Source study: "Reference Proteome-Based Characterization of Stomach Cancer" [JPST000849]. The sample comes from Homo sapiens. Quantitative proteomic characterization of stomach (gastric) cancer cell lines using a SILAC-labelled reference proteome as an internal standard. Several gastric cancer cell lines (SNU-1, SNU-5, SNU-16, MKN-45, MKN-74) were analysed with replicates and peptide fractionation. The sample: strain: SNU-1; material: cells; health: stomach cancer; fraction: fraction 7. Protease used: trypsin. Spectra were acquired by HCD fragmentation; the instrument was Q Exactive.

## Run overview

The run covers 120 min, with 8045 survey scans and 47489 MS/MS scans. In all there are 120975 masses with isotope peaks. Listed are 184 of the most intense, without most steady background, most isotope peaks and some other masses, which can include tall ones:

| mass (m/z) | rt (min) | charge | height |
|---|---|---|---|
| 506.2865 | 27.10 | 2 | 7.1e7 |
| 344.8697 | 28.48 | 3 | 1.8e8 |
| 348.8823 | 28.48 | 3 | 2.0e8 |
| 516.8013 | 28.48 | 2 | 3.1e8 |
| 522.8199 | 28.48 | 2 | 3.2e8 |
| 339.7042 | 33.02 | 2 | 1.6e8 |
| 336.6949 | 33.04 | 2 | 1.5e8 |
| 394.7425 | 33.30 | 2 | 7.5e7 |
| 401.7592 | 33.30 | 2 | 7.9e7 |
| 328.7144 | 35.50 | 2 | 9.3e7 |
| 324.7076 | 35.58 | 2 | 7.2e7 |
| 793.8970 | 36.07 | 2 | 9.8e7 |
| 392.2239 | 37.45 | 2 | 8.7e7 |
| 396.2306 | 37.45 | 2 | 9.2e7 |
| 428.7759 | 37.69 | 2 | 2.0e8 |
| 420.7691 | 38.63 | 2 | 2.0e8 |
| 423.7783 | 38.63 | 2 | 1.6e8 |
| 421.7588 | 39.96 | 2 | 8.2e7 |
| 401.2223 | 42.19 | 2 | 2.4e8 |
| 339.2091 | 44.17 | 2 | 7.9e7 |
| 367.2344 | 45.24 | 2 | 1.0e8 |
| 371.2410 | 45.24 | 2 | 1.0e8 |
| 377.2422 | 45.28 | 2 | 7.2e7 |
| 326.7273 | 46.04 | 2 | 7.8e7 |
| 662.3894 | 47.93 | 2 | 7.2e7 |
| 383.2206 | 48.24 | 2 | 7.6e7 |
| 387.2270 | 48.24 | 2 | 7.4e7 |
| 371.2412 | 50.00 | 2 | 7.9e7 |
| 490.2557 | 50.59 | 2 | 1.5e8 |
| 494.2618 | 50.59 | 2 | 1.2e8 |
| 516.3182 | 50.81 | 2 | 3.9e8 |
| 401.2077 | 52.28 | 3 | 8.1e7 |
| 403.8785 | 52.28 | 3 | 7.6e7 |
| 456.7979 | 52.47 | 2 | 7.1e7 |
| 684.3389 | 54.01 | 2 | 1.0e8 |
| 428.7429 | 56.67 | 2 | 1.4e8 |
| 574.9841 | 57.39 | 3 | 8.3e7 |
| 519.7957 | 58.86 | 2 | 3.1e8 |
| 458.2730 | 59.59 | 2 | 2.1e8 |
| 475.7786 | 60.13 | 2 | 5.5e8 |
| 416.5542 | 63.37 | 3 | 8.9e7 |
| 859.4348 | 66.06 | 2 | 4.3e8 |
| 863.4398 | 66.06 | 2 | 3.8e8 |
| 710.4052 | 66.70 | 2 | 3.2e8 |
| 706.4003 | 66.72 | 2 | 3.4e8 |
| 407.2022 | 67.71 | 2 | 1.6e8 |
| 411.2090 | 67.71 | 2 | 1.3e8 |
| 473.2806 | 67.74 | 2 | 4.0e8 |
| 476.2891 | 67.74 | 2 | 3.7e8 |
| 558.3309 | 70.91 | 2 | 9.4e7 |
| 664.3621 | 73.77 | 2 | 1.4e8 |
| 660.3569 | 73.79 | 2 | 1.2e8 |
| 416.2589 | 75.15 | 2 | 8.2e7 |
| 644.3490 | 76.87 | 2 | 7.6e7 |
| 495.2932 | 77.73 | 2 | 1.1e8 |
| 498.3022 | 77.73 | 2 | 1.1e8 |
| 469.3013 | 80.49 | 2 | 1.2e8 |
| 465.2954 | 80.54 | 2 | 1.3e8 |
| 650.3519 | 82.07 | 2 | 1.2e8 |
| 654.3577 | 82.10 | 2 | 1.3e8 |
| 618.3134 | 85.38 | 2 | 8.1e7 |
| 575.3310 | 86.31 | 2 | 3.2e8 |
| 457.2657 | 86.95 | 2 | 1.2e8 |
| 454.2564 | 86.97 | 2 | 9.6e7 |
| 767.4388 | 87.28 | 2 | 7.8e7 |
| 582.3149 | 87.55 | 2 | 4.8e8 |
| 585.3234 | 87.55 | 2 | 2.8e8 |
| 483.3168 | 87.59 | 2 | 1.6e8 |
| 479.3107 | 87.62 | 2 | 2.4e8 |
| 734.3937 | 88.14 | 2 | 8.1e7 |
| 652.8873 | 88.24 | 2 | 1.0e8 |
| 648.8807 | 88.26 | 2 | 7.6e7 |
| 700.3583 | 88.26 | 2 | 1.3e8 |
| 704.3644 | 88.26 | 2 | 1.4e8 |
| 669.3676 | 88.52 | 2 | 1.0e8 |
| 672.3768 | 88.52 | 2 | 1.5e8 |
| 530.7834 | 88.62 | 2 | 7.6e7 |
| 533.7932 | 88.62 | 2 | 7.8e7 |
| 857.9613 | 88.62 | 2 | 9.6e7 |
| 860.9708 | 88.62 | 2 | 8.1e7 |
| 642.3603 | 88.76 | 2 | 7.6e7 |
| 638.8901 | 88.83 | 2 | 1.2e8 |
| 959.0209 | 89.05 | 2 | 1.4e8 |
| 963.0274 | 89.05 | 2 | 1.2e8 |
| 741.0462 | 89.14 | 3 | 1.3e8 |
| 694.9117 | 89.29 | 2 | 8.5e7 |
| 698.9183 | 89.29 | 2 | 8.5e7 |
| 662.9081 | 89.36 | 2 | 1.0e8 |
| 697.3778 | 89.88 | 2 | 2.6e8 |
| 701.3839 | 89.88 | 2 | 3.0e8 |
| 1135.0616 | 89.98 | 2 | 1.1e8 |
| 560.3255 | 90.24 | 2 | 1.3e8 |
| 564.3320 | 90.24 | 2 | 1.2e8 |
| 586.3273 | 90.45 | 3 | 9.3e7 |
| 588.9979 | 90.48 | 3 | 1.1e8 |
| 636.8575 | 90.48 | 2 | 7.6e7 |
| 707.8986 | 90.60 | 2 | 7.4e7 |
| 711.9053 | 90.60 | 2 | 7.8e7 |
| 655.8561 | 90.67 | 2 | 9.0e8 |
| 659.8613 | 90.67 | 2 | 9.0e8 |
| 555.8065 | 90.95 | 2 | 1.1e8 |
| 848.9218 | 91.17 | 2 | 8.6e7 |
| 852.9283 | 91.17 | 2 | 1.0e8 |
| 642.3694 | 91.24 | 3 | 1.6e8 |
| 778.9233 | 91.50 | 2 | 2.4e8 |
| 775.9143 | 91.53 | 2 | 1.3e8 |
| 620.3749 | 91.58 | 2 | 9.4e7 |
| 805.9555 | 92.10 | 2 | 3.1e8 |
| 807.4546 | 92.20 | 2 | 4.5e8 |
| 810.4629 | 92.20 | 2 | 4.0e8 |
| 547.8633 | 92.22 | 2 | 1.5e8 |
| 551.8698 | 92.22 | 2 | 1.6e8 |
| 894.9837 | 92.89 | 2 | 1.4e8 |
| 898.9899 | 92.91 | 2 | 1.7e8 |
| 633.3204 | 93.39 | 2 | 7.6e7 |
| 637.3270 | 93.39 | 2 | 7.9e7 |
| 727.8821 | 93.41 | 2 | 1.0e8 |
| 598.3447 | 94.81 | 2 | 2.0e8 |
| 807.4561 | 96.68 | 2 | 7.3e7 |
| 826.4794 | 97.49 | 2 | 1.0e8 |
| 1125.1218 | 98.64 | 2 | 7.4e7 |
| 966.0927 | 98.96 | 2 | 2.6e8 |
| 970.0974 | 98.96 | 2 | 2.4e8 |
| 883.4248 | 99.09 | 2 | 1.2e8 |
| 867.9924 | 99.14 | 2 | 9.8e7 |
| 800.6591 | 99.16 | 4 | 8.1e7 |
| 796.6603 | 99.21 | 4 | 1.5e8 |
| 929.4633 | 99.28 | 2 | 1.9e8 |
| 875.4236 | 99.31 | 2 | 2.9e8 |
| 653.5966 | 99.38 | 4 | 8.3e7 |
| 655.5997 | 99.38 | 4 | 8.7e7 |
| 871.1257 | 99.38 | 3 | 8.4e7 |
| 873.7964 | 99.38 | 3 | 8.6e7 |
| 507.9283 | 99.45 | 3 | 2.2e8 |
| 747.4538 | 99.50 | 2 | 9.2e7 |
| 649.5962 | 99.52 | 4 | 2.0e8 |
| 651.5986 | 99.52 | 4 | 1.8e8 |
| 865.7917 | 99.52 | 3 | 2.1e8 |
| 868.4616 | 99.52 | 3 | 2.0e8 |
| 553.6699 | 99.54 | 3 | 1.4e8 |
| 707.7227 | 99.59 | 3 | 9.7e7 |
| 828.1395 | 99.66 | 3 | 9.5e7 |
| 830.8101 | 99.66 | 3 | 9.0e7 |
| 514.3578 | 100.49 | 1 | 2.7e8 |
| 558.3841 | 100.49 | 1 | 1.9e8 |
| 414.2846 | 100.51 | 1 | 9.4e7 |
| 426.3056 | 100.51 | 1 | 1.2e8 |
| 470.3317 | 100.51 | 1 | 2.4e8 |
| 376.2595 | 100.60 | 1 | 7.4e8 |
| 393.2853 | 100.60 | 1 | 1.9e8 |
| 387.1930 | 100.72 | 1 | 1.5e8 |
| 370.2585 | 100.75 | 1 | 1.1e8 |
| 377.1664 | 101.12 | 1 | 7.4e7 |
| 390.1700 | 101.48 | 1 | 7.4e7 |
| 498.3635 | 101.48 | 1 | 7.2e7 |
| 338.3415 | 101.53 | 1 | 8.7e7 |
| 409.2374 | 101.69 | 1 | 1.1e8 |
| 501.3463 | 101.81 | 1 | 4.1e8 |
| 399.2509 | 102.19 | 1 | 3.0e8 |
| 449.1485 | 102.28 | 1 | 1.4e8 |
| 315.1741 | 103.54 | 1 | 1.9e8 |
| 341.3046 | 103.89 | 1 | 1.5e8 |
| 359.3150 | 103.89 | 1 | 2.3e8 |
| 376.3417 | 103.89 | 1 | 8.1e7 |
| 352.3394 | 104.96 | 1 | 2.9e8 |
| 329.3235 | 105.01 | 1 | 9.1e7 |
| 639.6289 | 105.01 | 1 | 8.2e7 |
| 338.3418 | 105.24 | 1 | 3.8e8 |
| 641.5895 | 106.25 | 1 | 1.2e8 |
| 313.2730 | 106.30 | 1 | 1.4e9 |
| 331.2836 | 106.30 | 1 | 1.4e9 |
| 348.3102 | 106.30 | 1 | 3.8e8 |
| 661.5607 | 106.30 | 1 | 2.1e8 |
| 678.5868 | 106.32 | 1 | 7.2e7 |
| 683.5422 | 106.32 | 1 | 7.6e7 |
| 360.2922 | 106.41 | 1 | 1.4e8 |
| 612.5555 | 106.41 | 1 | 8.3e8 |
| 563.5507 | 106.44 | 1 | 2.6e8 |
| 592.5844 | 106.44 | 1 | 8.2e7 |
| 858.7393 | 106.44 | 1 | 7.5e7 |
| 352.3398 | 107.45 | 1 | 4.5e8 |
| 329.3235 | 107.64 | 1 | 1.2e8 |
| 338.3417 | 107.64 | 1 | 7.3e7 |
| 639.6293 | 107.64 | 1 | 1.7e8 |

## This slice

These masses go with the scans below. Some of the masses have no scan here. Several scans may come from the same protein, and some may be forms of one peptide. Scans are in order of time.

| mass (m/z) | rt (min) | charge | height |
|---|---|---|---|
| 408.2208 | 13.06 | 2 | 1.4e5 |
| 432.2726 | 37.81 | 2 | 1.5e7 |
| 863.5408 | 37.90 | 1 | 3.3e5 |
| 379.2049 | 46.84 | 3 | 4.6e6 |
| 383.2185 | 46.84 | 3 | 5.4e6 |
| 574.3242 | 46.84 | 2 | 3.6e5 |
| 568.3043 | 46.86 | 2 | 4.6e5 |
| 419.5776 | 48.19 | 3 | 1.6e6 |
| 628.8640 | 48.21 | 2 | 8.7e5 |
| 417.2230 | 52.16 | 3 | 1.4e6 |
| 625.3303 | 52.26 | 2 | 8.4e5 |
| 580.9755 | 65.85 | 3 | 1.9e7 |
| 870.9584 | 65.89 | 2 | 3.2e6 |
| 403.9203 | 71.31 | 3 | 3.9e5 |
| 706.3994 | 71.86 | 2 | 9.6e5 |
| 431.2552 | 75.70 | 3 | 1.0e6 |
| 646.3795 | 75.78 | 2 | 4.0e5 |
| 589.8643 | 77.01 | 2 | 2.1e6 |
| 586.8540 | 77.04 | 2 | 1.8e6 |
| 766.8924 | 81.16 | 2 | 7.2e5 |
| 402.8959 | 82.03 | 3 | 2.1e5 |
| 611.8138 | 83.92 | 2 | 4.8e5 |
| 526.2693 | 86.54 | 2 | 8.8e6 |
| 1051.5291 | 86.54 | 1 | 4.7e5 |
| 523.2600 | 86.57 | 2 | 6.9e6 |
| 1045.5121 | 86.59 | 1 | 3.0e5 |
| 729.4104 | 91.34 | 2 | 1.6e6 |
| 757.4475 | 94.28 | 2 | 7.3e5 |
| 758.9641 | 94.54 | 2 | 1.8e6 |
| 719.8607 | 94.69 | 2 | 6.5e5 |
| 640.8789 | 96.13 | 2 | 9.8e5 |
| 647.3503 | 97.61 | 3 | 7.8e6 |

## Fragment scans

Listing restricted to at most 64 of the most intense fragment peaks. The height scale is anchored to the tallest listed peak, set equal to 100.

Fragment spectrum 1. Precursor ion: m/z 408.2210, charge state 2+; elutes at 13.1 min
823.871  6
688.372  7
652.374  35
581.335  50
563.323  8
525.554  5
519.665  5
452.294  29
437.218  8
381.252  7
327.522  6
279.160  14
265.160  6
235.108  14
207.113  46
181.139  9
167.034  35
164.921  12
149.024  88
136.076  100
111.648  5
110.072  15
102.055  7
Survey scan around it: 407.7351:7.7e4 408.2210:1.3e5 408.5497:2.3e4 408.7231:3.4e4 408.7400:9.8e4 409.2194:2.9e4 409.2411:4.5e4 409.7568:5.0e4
Labelled peaks:
m/z 181.139: y1 +R[Label:13C(6)]
m/z 381.252: y3 +VT
m/z 452.294: y4 +A
m/z 581.335: y5 +E
m/z 652.374: y6 +A
m/z 235.108: b2 +YA
m/z 265.160: y2-17
m/z 563.323: y5-18
m/z 207.113: a2
m/z 102.055: imm E
m/z 136.076: imm Y
Best candidate: YAEAVTR[Label:13C(6)] 99%

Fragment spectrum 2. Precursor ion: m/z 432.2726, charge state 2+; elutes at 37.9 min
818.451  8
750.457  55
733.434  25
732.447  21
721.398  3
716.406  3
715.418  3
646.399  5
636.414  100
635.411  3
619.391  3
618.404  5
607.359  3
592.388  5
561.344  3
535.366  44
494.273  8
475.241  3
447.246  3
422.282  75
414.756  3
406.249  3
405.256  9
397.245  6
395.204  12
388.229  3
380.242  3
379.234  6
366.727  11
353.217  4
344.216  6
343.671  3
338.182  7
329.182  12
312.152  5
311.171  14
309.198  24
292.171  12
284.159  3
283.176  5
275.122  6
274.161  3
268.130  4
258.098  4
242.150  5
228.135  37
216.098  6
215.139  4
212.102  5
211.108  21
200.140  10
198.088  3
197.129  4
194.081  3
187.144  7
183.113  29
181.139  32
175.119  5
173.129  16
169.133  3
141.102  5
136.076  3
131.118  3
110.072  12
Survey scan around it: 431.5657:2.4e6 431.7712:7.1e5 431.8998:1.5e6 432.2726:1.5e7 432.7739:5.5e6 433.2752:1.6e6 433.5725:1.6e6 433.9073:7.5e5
Labelled peaks:
m/z 422.282: y3 +FKK
m/z 535.366: y4 +I
m/z 636.414: y5 +T
m/z 750.457: y6 +N
m/z 228.135: b2 +LN
m/z 329.182: b3 +T
m/z 405.256: y3-17
m/z 618.404: y5-18
m/z 619.391: y5-17
m/z 732.447: y6-18
m/z 733.434: y6-17
m/z 366.727: y6-18^2
m/z 211.108: b2-17
m/z 311.171: b3-18
m/z 312.152: b3-17
m/z 200.140: a2
m/z 187.144: internal TI-28
m/z 197.129: internal TI-18
m/z 198.088: internal NT-18
m/z 215.139: internal TI
m/z 216.098: internal NT
Best candidate: LNTIFKK 95%

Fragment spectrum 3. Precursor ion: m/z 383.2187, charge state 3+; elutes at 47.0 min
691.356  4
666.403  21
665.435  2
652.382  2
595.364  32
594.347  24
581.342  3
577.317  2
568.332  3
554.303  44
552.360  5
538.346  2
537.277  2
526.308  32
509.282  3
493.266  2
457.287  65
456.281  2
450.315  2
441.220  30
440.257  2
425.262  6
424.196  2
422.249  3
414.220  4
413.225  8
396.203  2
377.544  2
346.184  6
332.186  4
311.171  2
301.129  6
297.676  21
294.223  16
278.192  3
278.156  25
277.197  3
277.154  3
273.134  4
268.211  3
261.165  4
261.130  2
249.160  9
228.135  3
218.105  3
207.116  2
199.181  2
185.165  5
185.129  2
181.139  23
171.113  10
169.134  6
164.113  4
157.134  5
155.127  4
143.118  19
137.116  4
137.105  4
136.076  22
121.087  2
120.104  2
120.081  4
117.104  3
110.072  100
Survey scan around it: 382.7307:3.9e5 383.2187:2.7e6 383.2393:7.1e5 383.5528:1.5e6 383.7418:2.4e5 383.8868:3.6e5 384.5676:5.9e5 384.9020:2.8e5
Labelled peaks:
m/z 181.139: y1 +R[Label:13C(6)]
m/z 294.223: y2 +I
m/z 457.287: y3 +Y
m/z 594.347: y4 +H
m/z 297.676: y4^2
m/z 493.266: y7^2 +DYL
m/z 278.156: b2 +R[Label:13C(6)]D
m/z 441.220: b3 +Y
m/z 554.303: b4 +L
m/z 691.356: b5 +H
m/z 346.184: b5^2
m/z 164.113: y1-17
m/z 277.197: y2-17
m/z 440.257: y3-17
m/z 577.317: y4-17
m/z 261.130: b2-17
m/z 424.196: b3-17
m/z 537.277: b4-17
m/z 413.225: a3
m/z 526.308: a4
m/z 377.544: parent-17^3
m/z 249.160: internal YL-28
m/z 273.134: internal HY-28
m/z 277.154: internal YL
m/z 301.129: internal HY
m/z 110.072: imm H
m/z 136.076: imm Y
Best candidate: R[Label:13C(6)]DYLHYIR[Label:13C(6)] 99%

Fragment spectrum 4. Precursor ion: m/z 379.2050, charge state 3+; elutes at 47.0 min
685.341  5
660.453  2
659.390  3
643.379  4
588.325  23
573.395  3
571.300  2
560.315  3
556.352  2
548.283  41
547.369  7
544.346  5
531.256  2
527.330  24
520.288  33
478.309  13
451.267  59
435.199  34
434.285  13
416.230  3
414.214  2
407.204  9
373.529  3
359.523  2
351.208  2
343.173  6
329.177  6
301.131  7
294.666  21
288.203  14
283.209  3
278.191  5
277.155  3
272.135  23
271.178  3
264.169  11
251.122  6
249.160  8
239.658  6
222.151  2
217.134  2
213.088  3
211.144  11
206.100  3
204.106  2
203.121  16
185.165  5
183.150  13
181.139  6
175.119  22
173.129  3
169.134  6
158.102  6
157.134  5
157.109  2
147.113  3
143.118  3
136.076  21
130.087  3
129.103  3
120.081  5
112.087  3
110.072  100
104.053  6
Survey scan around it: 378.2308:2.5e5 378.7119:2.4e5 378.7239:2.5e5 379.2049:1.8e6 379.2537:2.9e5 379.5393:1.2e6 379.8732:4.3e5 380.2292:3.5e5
Labelled peaks:
m/z 175.119: y1 +R
m/z 288.203: y2 +I
m/z 451.267: y3 +Y
m/z 588.325: y4 +H
m/z 294.666: y4^2
m/z 351.208: y5^2 +L
m/z 272.135: b2 +RD
m/z 435.199: b3 +Y
m/z 548.283: b4 +L
m/z 685.341: b5 +H
m/z 343.173: b5^2
m/z 157.109: y1-18
m/z 271.178: y2-17
m/z 571.300: y4-17
m/z 531.256: b4-17
m/z 407.204: a3
m/z 520.288: a4
m/z 373.529: parent-17^3
m/z 249.160: internal YL-28
m/z 277.155: internal YL
m/z 301.131: internal HY
m/z 414.214: internal YLH
m/z 110.072: imm H
m/z 112.087: imm R-17
m/z 136.076: imm Y
Best candidate: RDYLHYIR 99%

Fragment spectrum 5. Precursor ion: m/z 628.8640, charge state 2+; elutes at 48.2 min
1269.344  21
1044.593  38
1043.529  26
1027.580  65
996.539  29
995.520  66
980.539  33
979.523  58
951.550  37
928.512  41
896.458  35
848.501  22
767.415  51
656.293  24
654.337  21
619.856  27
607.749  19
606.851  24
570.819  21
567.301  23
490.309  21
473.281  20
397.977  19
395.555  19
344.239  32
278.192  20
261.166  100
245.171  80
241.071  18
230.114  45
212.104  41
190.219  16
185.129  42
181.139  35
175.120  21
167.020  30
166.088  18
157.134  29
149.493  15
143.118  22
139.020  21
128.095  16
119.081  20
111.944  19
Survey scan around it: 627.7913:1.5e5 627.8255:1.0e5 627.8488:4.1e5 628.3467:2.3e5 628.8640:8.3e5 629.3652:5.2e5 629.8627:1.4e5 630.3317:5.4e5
Labelled peaks:
m/z 181.139: y1 +R[Label:13C(6)]
m/z 278.192: y2 +P
m/z 567.301: y5 +TGM
m/z 654.337: y6 +S
m/z 767.415: y7 +L
m/z 896.458: y8 +E
m/z 995.520: y9 +V
m/z 490.309: b4
m/z 848.501: b8
m/z 979.523: b9 +M
m/z 261.166: y2-17
m/z 570.819: y10-17^2
m/z 245.171: b2-17
m/z 344.239: b3-17
m/z 473.281: b4-17
m/z 619.856: parent-18^2
Best candidate: VR[Label:13C(6)]VELSTGMPR[Label:13C(6)] 99%

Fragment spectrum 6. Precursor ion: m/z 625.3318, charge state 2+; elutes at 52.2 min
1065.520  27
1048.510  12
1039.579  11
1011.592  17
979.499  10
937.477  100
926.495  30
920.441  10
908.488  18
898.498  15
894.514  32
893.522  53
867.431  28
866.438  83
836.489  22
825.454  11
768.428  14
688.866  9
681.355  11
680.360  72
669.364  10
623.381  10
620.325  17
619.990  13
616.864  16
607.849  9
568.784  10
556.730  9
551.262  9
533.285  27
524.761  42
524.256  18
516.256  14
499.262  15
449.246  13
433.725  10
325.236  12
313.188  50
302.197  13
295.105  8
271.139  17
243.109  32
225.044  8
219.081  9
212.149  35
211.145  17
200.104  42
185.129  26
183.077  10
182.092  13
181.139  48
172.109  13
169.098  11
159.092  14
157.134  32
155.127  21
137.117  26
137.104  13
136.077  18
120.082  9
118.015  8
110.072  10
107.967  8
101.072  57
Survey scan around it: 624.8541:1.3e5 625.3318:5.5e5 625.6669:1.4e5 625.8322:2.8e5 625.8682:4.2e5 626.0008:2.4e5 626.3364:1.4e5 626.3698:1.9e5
Labelled peaks:
m/z 181.139: y1 +R[Label:13C(6)]
m/z 533.285: y4 +NTH
m/z 680.360: y5 +F
m/z 866.438: y6 +W
m/z 433.725: y6^2
m/z 937.477: y7 +A
m/z 1065.520: y8 +Q
m/z 568.784: y9^2 +A
m/z 185.129: b2 +LA
m/z 313.188: b3 +Q
m/z 516.256: y4-17
m/z 920.441: y7-17
m/z 1048.510: y8-17
m/z 524.761: y8-17^2
m/z 157.134: a2
m/z 172.109: internal AQ-28
m/z 200.104: internal AQ
m/z 271.139: internal AQA
m/z 101.072: imm Q
m/z 110.072: imm H
m/z 120.082: imm F
m/z 159.092: imm W
Best candidate: LAQAWFNTHR[Label:13C(6)] 99%

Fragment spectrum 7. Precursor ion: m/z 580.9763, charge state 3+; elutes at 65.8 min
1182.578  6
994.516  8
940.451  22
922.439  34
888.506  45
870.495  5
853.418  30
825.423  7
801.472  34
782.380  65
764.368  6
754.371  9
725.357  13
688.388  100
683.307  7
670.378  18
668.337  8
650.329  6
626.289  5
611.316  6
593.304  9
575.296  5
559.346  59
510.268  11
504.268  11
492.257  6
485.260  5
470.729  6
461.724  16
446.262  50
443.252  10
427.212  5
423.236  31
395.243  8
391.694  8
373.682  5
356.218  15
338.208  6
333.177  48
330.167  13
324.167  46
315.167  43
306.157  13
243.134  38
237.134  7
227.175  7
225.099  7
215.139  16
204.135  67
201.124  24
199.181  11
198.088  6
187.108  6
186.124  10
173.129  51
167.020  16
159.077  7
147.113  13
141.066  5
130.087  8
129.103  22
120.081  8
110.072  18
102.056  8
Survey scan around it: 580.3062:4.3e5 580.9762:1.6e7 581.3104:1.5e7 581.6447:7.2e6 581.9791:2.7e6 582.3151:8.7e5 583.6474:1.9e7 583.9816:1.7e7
Labelled peaks:
m/z 147.113: y1 +K
m/z 204.135: y2 +G
m/z 333.177: y3 +E
m/z 446.262: y4 +L
m/z 559.346: y5 +L
m/z 688.388: y6 +E
m/z 801.472: y7 +L
m/z 888.506: y8 +S
m/z 187.108: b2 +VS
m/z 324.167: b3 +H
m/z 423.236: b4 +V
m/z 510.268: b5 +S
m/z 611.316: b6 +T
m/z 668.337: b7 +G
m/z 725.357: b8 +G
m/z 782.380: b9 +G
m/z 391.694: b9^2
m/z 853.418: b10 +A
m/z 427.212: b10^2
m/z 940.451: b11 +S
m/z 470.729: b11^2
m/z 1182.578: b13 +LE
m/z 129.103: y1-18
m/z 130.087: y1-17
m/z 186.124: y2-18
m/z 315.167: y3-18
m/z 670.378: y6-18
m/z 870.495: y8-18
m/z 492.257: b5-18
m/z 593.304: b6-18
m/z 650.329: b7-18
m/z 764.368: b9-18
m/z 922.439: b11-18
m/z 461.724: b11-18^2
m/z 395.243: a4
m/z 825.423: a10
m/z 575.296: parent-17^3
m/z 141.066: internal TG-18
m/z 159.077: internal TG
m/z 173.129: internal SL-28
m/z 199.181: internal LL-28
m/z 201.124: internal SL
m/z 215.139: internal LE-28
m/z 225.099: internal SH
m/z 227.175: internal LL
m/z 237.134: internal HV
m/z 243.134: internal LE
m/z 330.167: internal SLE
m/z 338.208: internal LEL-18
m/z 356.218: internal LEL
m/z 443.252: internal SLEL
m/z 485.260: internal ELLE
m/z 102.056: imm E
m/z 110.072: imm H
Best candidate: VSHVSTGGGASLELLEGK 99%

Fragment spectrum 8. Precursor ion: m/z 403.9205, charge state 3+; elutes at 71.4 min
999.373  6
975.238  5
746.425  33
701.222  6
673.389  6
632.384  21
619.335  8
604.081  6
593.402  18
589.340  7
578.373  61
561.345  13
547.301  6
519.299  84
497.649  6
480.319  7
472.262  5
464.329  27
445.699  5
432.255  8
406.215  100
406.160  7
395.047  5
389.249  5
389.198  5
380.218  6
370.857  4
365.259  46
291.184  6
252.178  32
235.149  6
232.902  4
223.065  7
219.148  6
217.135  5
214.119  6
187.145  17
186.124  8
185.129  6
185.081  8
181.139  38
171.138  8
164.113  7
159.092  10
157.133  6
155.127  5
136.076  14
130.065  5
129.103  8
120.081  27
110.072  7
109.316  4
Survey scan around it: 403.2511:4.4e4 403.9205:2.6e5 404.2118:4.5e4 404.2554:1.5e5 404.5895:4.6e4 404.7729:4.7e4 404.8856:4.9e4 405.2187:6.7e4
Labelled peaks:
m/z 181.139: y1 +R[Label:13C(6)]
m/z 252.178: y2 +A
m/z 365.259: y3 +L
m/z 464.329: y4 +V
m/z 578.373: y5 +N
m/z 291.184: b2 +R[Label:13C(6)]Q
m/z 406.215: b3 +D
m/z 519.299: b4 +L
m/z 632.384: b5 +L
m/z 746.425: b6 +N
m/z 164.113: y1-17
m/z 235.149: y2-17
m/z 561.345: y5-17
m/z 157.133: internal LA-28
m/z 185.129: internal LA
m/z 186.124: internal NV-28
m/z 214.119: internal NV
Best candidate: R[Label:13C(6)]QDLLNVLAR[Label:13C(6)] 99%

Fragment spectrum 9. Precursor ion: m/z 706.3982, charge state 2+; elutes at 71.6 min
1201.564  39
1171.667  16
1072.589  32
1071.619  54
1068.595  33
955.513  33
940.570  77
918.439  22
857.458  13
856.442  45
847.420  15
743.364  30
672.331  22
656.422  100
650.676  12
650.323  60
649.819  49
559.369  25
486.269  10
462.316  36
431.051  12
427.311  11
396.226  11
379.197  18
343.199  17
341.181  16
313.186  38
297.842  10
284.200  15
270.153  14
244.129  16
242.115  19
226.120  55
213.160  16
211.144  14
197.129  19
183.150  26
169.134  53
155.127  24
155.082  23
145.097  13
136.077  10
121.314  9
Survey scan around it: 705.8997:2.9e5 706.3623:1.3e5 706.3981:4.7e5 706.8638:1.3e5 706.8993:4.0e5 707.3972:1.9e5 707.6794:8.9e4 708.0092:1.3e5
Labelled peaks:
m/z 155.127: y1 +K[Label:13C(6)15N(2)]
m/z 462.316: y4 +PPI
m/z 559.369: y5 +P
m/z 656.422: y6 +P
m/z 940.570: y10
m/z 1071.619: y11 +M
m/z 242.115: b3 +SGP
m/z 341.181: b4 +V
m/z 313.186: a4
Best candidate: SGPVMGGGLPPPPIK[Label:13C(6)15N(2)] 99%

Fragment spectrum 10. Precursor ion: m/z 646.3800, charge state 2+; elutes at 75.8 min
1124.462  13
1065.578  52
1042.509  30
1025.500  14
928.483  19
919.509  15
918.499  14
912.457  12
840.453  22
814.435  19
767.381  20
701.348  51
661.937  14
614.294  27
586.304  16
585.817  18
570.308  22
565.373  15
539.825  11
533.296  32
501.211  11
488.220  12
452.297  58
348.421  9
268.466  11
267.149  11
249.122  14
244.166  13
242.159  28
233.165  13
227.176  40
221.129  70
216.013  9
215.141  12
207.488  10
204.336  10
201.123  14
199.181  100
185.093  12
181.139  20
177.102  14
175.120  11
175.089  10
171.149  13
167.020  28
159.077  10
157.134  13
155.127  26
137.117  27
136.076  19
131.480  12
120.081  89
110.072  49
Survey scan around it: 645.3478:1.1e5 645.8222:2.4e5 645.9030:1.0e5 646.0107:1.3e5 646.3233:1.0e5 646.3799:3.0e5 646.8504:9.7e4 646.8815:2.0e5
Labelled peaks:
m/z 155.127: y1 +K[Label:13C(6)15N(2)]
m/z 242.159: y2 +S
m/z 452.297: y4 +PL
m/z 565.373: y5 +L
m/z 918.499: y8 +SEH
m/z 1065.578: y9 +F
m/z 533.296: y9^2
m/z 227.176: b2 +II
m/z 840.453: b7
m/z 137.117: y1-18
m/z 919.509: b8-18
m/z 199.181: a2
m/z 201.123: internal LS
m/z 501.211: internal FSEH
m/z 110.072: imm H
m/z 120.081: imm F
Best candidate: IIFSEHLPLSK[Label:13C(6)15N(2)] 99%

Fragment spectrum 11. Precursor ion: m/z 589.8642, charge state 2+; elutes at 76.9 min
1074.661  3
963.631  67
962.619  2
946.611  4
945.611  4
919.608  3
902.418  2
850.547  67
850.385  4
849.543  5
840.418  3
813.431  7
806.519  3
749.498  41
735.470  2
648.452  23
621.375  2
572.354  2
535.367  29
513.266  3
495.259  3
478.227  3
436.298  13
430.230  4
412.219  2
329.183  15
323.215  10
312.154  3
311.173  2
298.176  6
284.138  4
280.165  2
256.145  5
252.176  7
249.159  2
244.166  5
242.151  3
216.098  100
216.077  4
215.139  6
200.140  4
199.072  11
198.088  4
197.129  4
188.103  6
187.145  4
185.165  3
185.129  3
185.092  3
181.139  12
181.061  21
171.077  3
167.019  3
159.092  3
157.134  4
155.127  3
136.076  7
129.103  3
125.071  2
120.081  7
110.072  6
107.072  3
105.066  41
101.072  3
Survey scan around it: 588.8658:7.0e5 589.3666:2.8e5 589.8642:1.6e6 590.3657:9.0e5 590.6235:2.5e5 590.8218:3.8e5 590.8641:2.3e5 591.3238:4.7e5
Labelled peaks:
m/z 181.139: y1 +R[Label:13C(6)]
m/z 252.176: y2 +A
m/z 323.215: y3 +A
m/z 436.298: y4 +L
m/z 535.367: y5 +V
m/z 648.452: y6 +I
m/z 749.498: y7 +T
m/z 850.547: y8 +T
m/z 963.631: y9 +L
m/z 216.098: b2 +SQ
m/z 329.183: b3 +L
m/z 430.230: b4 +T
m/z 946.611: y9-17
m/z 1074.661: y10-17
m/z 198.088: b2-18
m/z 199.072: b2-17
m/z 311.173: b3-18
m/z 312.154: b3-17
m/z 412.219: b4-18
m/z 513.266: b5-18
m/z 188.103: a2
m/z 157.134: internal LA-28
m/z 185.129: internal LA
m/z 187.145: internal LT-28
m/z 197.129: internal LT-18
m/z 215.139: internal LT
m/z 242.151: internal QL
m/z 101.072: imm Q
Best candidate: SQLTTIVLAAR[Label:13C(6)] 99%

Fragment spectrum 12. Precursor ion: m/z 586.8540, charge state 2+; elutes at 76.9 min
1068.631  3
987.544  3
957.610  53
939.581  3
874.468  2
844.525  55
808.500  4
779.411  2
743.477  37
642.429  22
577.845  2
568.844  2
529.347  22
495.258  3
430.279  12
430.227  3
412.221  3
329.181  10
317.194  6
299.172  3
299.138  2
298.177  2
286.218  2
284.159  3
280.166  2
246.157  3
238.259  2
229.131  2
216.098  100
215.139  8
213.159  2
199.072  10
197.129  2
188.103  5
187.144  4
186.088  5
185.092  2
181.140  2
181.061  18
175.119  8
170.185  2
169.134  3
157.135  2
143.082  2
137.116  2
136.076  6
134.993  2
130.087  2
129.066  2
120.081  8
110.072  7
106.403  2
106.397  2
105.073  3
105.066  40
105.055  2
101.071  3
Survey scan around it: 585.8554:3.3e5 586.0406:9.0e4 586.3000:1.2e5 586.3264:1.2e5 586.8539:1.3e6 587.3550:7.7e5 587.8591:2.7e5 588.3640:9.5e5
Relative to scan 11, this peptide measures about 6.02 Da lighter. Shared peaks include scan 11's b2, b3 and b4. Shifted by that mass: that scan's y1 to 175.119, y2 to 246.157, y3 to 317.194, y4 to 430.279, y5 to 529.347.
Labelled peaks:
m/z 175.119: y1 +R
m/z 246.157: y2 +A
m/z 317.194: y3 +A
m/z 430.279: y4 +L
m/z 529.347: y5 +V
m/z 642.429: y6 +I
m/z 743.477: y7 +T
m/z 844.525: y8 +T
m/z 957.610: y9 +L
m/z 216.098: b2 +SQ
m/z 329.181: b3 +L
m/z 430.227: b4 +T
m/z 229.131: y2-17
m/z 1068.631: y10-17
m/z 199.072: b2-17
m/z 412.221: b4-18
m/z 188.103: a2
m/z 577.845: parent-18^2
m/z 143.082: internal AA
m/z 187.144: internal LT-28
m/z 197.129: internal LT-18
m/z 213.159: internal IV
m/z 215.139: internal LT
m/z 101.071: imm Q
Best candidate: SQLTTIVLAAR 99%

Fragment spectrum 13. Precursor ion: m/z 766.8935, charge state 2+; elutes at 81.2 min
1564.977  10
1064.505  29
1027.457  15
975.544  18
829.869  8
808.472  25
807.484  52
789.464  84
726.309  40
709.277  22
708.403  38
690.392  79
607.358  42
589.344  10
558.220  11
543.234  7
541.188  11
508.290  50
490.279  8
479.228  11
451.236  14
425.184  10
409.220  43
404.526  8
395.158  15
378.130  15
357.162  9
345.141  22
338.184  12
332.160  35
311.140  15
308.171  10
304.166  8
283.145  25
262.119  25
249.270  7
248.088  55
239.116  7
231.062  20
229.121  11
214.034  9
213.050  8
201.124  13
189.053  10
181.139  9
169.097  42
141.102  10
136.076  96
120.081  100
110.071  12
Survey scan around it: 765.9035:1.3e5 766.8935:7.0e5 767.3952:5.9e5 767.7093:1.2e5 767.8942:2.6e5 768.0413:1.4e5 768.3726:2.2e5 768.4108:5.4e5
Labelled peaks:
m/z 248.088: y2 +ND
m/z 395.158: y3 +F
m/z 558.220: y4 +Y
m/z 726.309: y6 +PA
m/z 201.124: b2 +VT
m/z 338.184: b3 +H
m/z 409.220: b4 +A
m/z 508.290: b5 +V
m/z 607.358: b6 +V
m/z 708.403: b7 +T
m/z 807.484: b8 +V
m/z 231.062: y2-17
m/z 378.130: y3-17
m/z 541.188: y4-17
m/z 709.277: y6-17
m/z 490.279: b5-18
m/z 589.344: b6-18
m/z 690.392: b7-18
m/z 789.464: b8-18
m/z 141.102: internal PA-28
m/z 169.097: internal PA
m/z 239.116: internal TH
m/z 262.119: internal FN
m/z 283.145: internal YF-28
m/z 308.171: internal HAV
m/z 311.140: internal YF
m/z 332.160: internal PAY
m/z 425.184: internal YFN
m/z 479.228: internal PAYF
m/z 110.071: imm H
m/z 120.081: imm F
m/z 136.076: imm Y
Best candidate: VTHAVVTVPAYFND 99%

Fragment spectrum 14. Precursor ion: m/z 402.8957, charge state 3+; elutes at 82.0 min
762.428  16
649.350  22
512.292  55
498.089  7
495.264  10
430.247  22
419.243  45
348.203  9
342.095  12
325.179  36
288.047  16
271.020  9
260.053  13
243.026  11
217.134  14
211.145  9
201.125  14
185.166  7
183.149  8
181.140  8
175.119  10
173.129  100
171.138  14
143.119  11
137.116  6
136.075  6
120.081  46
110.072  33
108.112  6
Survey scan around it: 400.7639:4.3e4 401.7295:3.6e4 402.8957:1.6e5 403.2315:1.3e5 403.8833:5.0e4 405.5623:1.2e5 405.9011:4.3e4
Labelled peaks:
m/z 181.140: y1 +R[Label:13C(6)]
m/z 512.292: y4 +PSF
m/z 649.350: y5 +H
m/z 325.179: y5^2
m/z 762.428: y6 +I
m/z 430.247: y7^2 +P
m/z 201.125: b2 +SI
m/z 348.203: b6^2
m/z 495.264: y4-17
m/z 173.129: a2
m/z 183.149: internal PI-28
m/z 211.145: internal PI
m/z 110.072: imm H
m/z 120.081: imm F
Best candidate: SIFPIHPSFR[Label:13C(6)] 99%

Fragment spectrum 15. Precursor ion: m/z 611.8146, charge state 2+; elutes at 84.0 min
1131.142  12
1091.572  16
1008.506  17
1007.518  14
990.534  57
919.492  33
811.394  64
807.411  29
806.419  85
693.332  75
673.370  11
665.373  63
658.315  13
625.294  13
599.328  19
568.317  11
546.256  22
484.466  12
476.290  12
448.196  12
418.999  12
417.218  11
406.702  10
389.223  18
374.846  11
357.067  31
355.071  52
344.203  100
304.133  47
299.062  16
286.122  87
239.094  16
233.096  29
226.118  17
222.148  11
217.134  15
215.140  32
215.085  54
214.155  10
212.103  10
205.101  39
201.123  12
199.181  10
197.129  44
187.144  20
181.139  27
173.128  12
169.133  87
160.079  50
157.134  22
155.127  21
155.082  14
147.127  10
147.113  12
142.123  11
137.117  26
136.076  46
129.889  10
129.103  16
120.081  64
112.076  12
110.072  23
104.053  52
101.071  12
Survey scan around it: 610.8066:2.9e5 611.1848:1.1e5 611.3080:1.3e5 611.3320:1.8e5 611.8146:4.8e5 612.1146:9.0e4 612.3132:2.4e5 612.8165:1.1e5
Labelled peaks:
m/z 181.139: y1 +R[Label:13C(6)]
m/z 344.203: y2 +Y
m/z 546.256: y4 +SD
m/z 693.332: y5 +F
m/z 806.419: y6 +I
m/z 919.492: y7 +I
m/z 990.534: y8 +A
m/z 233.096: b2 +MT
m/z 304.133: b3 +A
m/z 417.218: b4 +I
m/z 215.085: b2-18
m/z 286.122: b3-18
m/z 205.101: a2
m/z 389.223: a4
m/z 104.053: imm M
m/z 120.081: imm F
m/z 136.076: imm Y
Best candidate: MTAIIFSDYR[Label:13C(6)] 99%

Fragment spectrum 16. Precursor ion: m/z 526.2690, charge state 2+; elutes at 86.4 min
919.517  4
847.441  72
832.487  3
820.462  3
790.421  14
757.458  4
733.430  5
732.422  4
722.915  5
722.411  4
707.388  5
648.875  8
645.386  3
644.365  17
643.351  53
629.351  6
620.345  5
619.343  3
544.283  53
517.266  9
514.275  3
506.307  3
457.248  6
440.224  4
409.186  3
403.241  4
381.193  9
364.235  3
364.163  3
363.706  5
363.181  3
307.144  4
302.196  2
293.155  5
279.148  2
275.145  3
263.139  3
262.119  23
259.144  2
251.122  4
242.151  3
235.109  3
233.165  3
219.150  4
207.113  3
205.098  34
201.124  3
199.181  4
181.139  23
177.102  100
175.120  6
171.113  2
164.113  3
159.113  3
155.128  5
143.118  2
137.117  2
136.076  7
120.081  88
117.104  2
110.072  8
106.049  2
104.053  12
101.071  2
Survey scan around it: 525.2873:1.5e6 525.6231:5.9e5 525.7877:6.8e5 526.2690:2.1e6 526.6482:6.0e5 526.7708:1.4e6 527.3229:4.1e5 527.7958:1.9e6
Labelled peaks:
m/z 181.139: y1 +R[Label:13C(6)]
m/z 457.248: y3 +FE
m/z 544.283: y4 +S
m/z 643.351: y5 +V
m/z 790.421: y6 +F
m/z 847.441: y7 +G
m/z 205.098: b2 +GF
m/z 262.119: b3 +G
m/z 409.186: b4 +F
m/z 164.113: y1-17
m/z 293.155: y2-17
m/z 440.224: y3-17
m/z 177.102: a2
m/z 381.193: a4
m/z 517.266: parent-18^2
m/z 207.113: internal SF-28
m/z 235.109: internal SF
m/z 120.081: imm F
Best candidate: GFGFVSFER[Label:13C(6)] 99%

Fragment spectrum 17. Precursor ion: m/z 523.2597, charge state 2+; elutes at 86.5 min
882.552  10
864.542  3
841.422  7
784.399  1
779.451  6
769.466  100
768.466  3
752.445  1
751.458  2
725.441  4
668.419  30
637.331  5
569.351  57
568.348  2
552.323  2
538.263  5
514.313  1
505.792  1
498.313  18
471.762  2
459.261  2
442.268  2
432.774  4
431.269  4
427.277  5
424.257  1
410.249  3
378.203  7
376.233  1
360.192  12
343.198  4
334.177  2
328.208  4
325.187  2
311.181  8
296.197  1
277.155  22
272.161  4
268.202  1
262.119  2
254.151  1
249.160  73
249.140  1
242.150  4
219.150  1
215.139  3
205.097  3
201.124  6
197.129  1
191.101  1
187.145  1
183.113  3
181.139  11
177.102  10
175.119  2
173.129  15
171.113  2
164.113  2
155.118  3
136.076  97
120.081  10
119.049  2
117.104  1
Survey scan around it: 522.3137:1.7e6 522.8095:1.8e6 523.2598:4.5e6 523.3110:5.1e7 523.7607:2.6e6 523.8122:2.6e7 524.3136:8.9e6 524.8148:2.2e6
Relative to scan 16, this peptide measures about 6.02 Da lighter. Shared peaks include that scan's b2 and b3. Shifted by that mass: that scan's y1 to 175.119, y4 to 538.263, y5 to 637.331, y6 to 784.399, y7 to 841.422.
Labelled peaks:
m/z 175.119: y1 +R
m/z 538.263: y4 +SFE
m/z 637.331: y5 +V
m/z 784.399: y6 +F
m/z 841.422: y7 +G
m/z 205.097: b2 +GF
m/z 262.119: b3 +G
m/z 177.102: a2
m/z 120.081: imm F
Best candidate: GFGFVSFER 90%

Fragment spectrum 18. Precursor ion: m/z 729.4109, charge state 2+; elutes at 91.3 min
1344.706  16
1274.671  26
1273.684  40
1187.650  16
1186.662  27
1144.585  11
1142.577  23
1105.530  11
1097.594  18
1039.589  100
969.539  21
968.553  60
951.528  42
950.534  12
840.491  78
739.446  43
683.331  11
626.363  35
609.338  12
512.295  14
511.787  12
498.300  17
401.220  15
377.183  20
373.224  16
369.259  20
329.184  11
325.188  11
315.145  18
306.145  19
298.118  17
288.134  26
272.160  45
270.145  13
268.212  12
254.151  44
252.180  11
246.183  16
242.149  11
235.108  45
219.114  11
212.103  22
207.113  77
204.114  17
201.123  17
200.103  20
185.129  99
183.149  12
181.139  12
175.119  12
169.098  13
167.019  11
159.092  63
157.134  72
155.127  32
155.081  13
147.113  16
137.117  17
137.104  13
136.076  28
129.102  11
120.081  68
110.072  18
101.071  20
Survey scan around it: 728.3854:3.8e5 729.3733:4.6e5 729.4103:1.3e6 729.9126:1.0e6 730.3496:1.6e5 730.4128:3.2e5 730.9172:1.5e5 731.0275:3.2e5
Labelled peaks:
m/z 155.127: y1 +K[Label:13C(6)15N(2)]
m/z 268.212: y2 +L
m/z 369.259: y3 +T
m/z 498.300: y4 +E
m/z 626.363: y5 +Q
m/z 739.446: y6 +L
m/z 840.491: y7 +T
m/z 968.553: y8 +Q
m/z 1039.589: y9 +A
m/z 1186.662: y10 +F
m/z 1273.684: y11 +S
m/z 185.129: b2 +LA
m/z 272.160: b3 +S
m/z 137.117: y1-18
m/z 609.338: y5-17
m/z 950.534: y8-18
m/z 951.528: y8-17
m/z 511.787: y9-17^2
m/z 254.151: b3-18
m/z 401.220: b4-18
m/z 157.134: a2
m/z 200.103: internal AQ
m/z 207.113: internal SF-28
m/z 219.114: internal FA
m/z 235.108: internal SF
m/z 242.149: internal LQ
m/z 288.134: internal ASF-18
m/z 306.145: internal ASF
m/z 377.183: internal ASFA
m/z 101.071: imm Q
m/z 120.081: imm F
Best candidate: LASFAQTLQETLK[Label:13C(6)15N(2)] 99%

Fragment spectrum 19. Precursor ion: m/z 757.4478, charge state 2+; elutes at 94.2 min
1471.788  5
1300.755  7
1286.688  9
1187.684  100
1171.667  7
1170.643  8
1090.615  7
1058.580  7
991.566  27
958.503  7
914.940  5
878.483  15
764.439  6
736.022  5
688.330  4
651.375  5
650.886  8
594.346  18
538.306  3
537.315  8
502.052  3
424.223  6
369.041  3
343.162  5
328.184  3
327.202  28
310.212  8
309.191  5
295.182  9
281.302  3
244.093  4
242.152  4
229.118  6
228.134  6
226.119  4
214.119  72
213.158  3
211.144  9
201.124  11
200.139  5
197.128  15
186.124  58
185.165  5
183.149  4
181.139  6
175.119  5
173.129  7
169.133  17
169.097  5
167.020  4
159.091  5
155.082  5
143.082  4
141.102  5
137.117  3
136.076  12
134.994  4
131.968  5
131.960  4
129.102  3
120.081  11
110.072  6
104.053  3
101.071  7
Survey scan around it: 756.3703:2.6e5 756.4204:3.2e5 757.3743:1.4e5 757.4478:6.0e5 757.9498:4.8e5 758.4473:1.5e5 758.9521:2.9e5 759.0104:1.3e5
Labelled peaks:
m/z 181.139: y1 +R[Label:13C(6)]
m/z 295.182: y2 +N
m/z 424.223: y3 +E
m/z 537.315: y4 +L
m/z 764.439: y6 +NL
m/z 878.483: y7 +N
m/z 991.566: y8 +L
m/z 1090.615: y9 +V
m/z 1187.684: y10 +P
m/z 594.346: y10^2
m/z 1300.755: y11 +L
m/z 650.886: y11^2
m/z 214.119: b2 +NV
m/z 327.202: b3 +L
m/z 1170.643: y10-17
m/z 309.191: b3-18
m/z 186.124: a2
m/z 169.133: internal PV-28
m/z 183.149: internal LP-28
m/z 185.165: internal VL-28
m/z 197.128: internal PV
m/z 200.139: internal LN-28
m/z 211.144: internal LP
m/z 213.158: internal VL
m/z 228.134: internal LN
m/z 244.093: internal EN
m/z 310.212: internal VLP
Best candidate: NVLPVLNNLLENR[Label:13C(6)] 99%

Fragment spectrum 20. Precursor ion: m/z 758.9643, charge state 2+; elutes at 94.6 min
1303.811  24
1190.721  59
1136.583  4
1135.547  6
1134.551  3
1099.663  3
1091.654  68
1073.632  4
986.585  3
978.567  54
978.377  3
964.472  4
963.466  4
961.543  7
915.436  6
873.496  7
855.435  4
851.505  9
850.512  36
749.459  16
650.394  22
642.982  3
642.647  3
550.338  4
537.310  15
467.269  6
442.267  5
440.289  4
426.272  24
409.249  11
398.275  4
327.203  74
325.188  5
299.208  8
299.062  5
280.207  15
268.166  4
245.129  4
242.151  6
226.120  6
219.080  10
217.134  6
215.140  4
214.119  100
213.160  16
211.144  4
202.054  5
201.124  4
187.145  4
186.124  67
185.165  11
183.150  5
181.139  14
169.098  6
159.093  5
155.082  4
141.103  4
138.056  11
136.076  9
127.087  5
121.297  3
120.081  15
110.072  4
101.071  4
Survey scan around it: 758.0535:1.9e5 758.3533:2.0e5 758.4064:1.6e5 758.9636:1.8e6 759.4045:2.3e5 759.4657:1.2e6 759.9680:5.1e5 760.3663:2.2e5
Labelled peaks:
m/z 181.139: y1 +R[Label:13C(6)]
m/z 280.207: y2 +V
m/z 409.249: y3 +E
m/z 537.310: y4 +Q
m/z 650.394: y5 +L
m/z 749.459: y6 +V
m/z 850.512: y7 +T
m/z 978.567: y8 +Q
m/z 1091.654: y9 +L
m/z 1190.721: y10 +V
m/z 1303.811: y11 +I
m/z 214.119: b2 +NV
m/z 327.203: b3 +I
m/z 426.272: b4 +V
m/z 961.543: y8-17
m/z 186.124: a2
m/z 299.208: a3
m/z 398.275: a4
m/z 185.165: internal VI-28
m/z 201.124: internal TV
m/z 213.160: internal VI
m/z 242.151: internal LQ
m/z 442.267: internal VLQT
m/z 101.071: imm Q
Best candidate: NVIVLQTVLQEVR[Label:13C(6)] 99%

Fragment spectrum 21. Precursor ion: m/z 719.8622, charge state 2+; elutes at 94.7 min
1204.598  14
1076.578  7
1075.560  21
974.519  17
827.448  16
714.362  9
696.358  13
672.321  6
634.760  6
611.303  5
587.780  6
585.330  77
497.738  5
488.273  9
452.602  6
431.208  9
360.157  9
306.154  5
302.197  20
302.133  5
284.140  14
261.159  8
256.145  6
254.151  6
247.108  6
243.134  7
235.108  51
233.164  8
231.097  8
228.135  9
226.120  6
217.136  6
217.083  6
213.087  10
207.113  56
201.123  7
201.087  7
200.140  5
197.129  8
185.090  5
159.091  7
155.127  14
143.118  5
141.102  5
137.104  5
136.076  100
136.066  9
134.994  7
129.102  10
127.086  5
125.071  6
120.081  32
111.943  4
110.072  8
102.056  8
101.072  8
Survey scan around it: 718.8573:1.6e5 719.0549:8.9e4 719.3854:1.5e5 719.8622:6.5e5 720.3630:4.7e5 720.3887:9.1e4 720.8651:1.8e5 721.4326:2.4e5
Labelled peaks:
m/z 155.127: y1 +K[Label:13C(6)15N(2)]
m/z 302.197: y2 +F
m/z 488.273: y3 +W
m/z 585.330: y4 +P
m/z 714.362: y5 +E
m/z 827.448: y6 +L
m/z 974.519: y7 +F
m/z 1075.560: y8 +T
m/z 1204.598: y9 +E
m/z 235.108: b2 +YA
m/z 696.358: y5-18
m/z 207.113: a2
m/z 201.087: internal AE
m/z 213.087: internal ET-18
m/z 231.097: internal ET
m/z 233.164: internal FL-28
m/z 243.134: internal LE
m/z 256.145: internal PW-28
m/z 261.159: internal FL
m/z 284.140: internal PW
m/z 302.133: internal AET
m/z 431.208: internal PWF
m/z 102.056: imm E
m/z 120.081: imm F
m/z 136.076: imm Y
m/z 159.091: imm W
Best candidate: YAETFLEPWFK[Label:13C(6)15N(2)] 99%

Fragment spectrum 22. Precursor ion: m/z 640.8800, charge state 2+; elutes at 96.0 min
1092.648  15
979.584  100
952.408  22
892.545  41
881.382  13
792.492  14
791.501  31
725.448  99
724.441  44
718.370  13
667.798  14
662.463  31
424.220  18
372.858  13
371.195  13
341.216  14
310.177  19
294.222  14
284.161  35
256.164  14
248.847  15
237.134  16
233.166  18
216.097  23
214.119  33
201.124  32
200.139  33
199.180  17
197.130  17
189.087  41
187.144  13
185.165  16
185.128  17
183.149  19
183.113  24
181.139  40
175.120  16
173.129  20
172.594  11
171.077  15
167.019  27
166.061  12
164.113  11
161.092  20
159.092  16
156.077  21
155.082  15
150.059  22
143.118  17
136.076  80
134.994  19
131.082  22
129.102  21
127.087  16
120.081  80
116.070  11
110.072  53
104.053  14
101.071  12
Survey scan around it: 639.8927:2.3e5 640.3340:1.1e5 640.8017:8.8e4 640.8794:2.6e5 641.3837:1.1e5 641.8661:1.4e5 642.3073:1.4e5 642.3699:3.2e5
Labelled peaks:
m/z 181.139: y1 +R[Label:13C(6)]
m/z 294.222: y2 +L
m/z 662.463: y6
m/z 791.501: y7 +E
m/z 892.545: y8 +T
m/z 979.584: y9 +S
m/z 189.087: b2 +ST
m/z 164.113: y1-17
m/z 171.077: b2-18
m/z 284.161: b3-18
m/z 371.195: b4-18
m/z 161.092: a2
m/z 256.164: internal ALA
Best candidate: STISTELALALR[Label:13C(6)] 99%

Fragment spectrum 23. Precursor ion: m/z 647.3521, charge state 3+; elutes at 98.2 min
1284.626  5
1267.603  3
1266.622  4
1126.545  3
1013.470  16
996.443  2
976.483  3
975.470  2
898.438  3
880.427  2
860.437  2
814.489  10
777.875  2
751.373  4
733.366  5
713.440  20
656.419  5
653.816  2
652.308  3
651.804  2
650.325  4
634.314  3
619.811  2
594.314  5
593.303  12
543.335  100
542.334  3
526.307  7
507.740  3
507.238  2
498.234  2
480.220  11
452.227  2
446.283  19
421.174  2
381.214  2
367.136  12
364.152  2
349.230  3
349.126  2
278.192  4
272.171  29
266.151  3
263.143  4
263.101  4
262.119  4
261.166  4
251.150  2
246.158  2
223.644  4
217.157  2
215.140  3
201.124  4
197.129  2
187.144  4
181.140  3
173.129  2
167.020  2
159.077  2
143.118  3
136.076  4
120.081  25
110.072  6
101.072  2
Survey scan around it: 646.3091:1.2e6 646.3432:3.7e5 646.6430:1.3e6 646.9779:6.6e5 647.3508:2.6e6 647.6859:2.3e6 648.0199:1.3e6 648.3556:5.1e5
Labelled peaks:
m/z 181.140: y1 +R[Label:13C(6)]
m/z 278.192: y2 +P
m/z 349.230: y3 +A
m/z 446.283: y4 +P
m/z 223.644: y4^2
m/z 543.335: y5 +P
m/z 272.171: y5^2
m/z 656.419: y6 +I
m/z 713.440: y7 +G
m/z 814.489: y8 +T
m/z 367.136: b3 +DNH
m/z 480.220: b4 +L
m/z 593.303: b5 +L
m/z 650.325: b6 +G
m/z 751.373: b7 +T
m/z 898.438: b8 +F
m/z 1013.470: b9 +D
m/z 507.238: b9^2
m/z 1126.545: b10 +L
m/z 1284.626: b12 +TG
m/z 261.166: y2-17
m/z 526.307: y5-17
m/z 349.126: b3-18
m/z 733.366: b7-18
m/z 880.427: b8-18
m/z 996.443: b9-17
m/z 498.234: b9-18^2
m/z 1266.622: b12-18
m/z 1267.603: b12-17
m/z 452.227: a4
m/z 159.077: internal GT
m/z 187.144: internal LT-28
m/z 197.129: internal LT-18
m/z 215.140: internal LT
m/z 251.150: internal HL
m/z 263.101: internal FD
m/z 266.151: internal PPA
m/z 364.152: internal TFD
m/z 421.174: internal GTFD
m/z 110.072: imm H
m/z 120.081: imm F
Best candidate: DNHLLGTFDLTGIPPAPR[Label:13C(6)] 99%

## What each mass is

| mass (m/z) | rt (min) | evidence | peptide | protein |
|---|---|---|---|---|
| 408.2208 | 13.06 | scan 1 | YAEAVTR[Label:13C(6)] | PGK1 |
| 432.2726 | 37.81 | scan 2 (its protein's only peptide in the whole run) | LNTIFKK | GAREM1 (rests on one peptide) |
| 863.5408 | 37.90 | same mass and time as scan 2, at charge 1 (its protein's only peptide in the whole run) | LNTIFKK | GAREM1 (rests on one peptide) |
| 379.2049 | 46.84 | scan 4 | RDYLHYIR | RPS11 |
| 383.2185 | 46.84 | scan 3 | R[Label:13C(6)]DYLHYIR[Label:13C(6)] | RPS11 |
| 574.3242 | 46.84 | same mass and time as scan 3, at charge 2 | R[Label:13C(6)]DYLHYIR[Label:13C(6)] | RPS11 |
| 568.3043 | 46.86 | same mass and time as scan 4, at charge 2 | RDYLHYIR | RPS11 |
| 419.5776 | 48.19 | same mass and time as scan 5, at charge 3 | VR[Label:13C(6)]VELSTGMPR[Label:13C(6)] | SRSF7 |
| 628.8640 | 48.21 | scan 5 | VR[Label:13C(6)]VELSTGMPR[Label:13C(6)] | SRSF7 |
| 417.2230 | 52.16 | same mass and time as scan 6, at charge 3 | LAQAWFNTHR[Label:13C(6)] | CCDC47 |
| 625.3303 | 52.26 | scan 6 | LAQAWFNTHR[Label:13C(6)] | CCDC47 |
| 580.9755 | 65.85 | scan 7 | VSHVSTGGGASLELLEGK | PGK1 (or a close relative) |
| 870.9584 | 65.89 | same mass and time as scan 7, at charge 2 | VSHVSTGGGASLELLEGK | PGK1 (or a close relative) |
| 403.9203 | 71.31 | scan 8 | R[Label:13C(6)]QDLLNVLAR[Label:13C(6)] | CCDC47 |
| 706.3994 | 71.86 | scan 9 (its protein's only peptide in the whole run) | SGPVMGGGLPPPPIK[Label:13C(6)15N(2)] | YTHDF1 (rests on one peptide) |
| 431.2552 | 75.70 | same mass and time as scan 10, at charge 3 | IIFSEHLPLSK[Label:13C(6)15N(2)] | DIS3 |
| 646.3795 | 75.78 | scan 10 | IIFSEHLPLSK[Label:13C(6)15N(2)] | DIS3 |
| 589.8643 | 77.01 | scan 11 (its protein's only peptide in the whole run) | SQLTTIVLAAR[Label:13C(6)] | TMEM165 (rests on one peptide) |
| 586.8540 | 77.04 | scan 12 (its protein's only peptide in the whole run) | SQLTTIVLAAR | TMEM165 (rests on one peptide) |
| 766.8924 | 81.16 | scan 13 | VTHAVVTVPAYFND | HSPA5 |
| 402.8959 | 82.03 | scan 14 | SIFPIHPSFR[Label:13C(6)] | VWA8 |
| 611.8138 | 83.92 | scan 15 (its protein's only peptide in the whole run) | MTAIIFSDYR[Label:13C(6)] | GLG1 (rests on one peptide) |
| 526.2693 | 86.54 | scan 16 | GFGFVSFER[Label:13C(6)] | PABPC1 (or a close relative) |
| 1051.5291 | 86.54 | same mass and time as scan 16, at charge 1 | GFGFVSFER[Label:13C(6)] | PABPC1 (or a close relative) |
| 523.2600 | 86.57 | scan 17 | GFGFVSFER | PABPC1 (or a close relative) |
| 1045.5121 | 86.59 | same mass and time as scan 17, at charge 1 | GFGFVSFER | PABPC1 (or a close relative) |
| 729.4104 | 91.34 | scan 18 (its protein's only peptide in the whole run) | LASFAQTLQETLK[Label:13C(6)15N(2)] | EEPD1 (rests on one peptide) |
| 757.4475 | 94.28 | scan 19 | NVLPVLNNLLENR[Label:13C(6)] | VWA8 |
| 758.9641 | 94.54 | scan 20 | NVIVLQTVLQEVR[Label:13C(6)] | DIS3 |
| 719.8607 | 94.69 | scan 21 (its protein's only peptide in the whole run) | YAETFLEPWFK[Label:13C(6)15N(2)] | THUMPD1 (rests on one peptide) |
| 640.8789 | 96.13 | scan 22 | STISTELALALR[Label:13C(6)] | NUBP2 |
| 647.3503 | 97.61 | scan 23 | DNHLLGTFDLTGIPPAPR[Label:13C(6)] | HSPA5 |

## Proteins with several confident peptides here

- Scans 1 and 7: 2 peptides of Phosphoglycerate kinase 1 (PGK1, P00558). These scans cover residues 324-330 and 389-406 of its 417 residues. 1 of the peptides could also come from a close relative.
- Scans 6 and 8: 2 peptides of PAT complex subunit CCDC47 (CCDC47, Q96A33). These scans cover residues 163-172 and 227-236 of its 483 residues.
- Scans 10 and 20: 2 peptides of Exosome complex exonuclease RRP44 (DIS3, Q9Y2L1). These scans cover residues 87-99 and 226-236 of its 958 residues.
- Scans 13 and 23: 2 peptides of Endoplasmic reticulum chaperone BiP (HSPA5, P11021). These scans cover residues 165-178 and 475-492 of its 654 residues.
- Scans 14 and 19: 2 peptides of von Willebrand factor A domain-containing protein 8 (VWA8, A3KMH1). These scans cover residues 184-196 and 568-577 of its 1905 residues.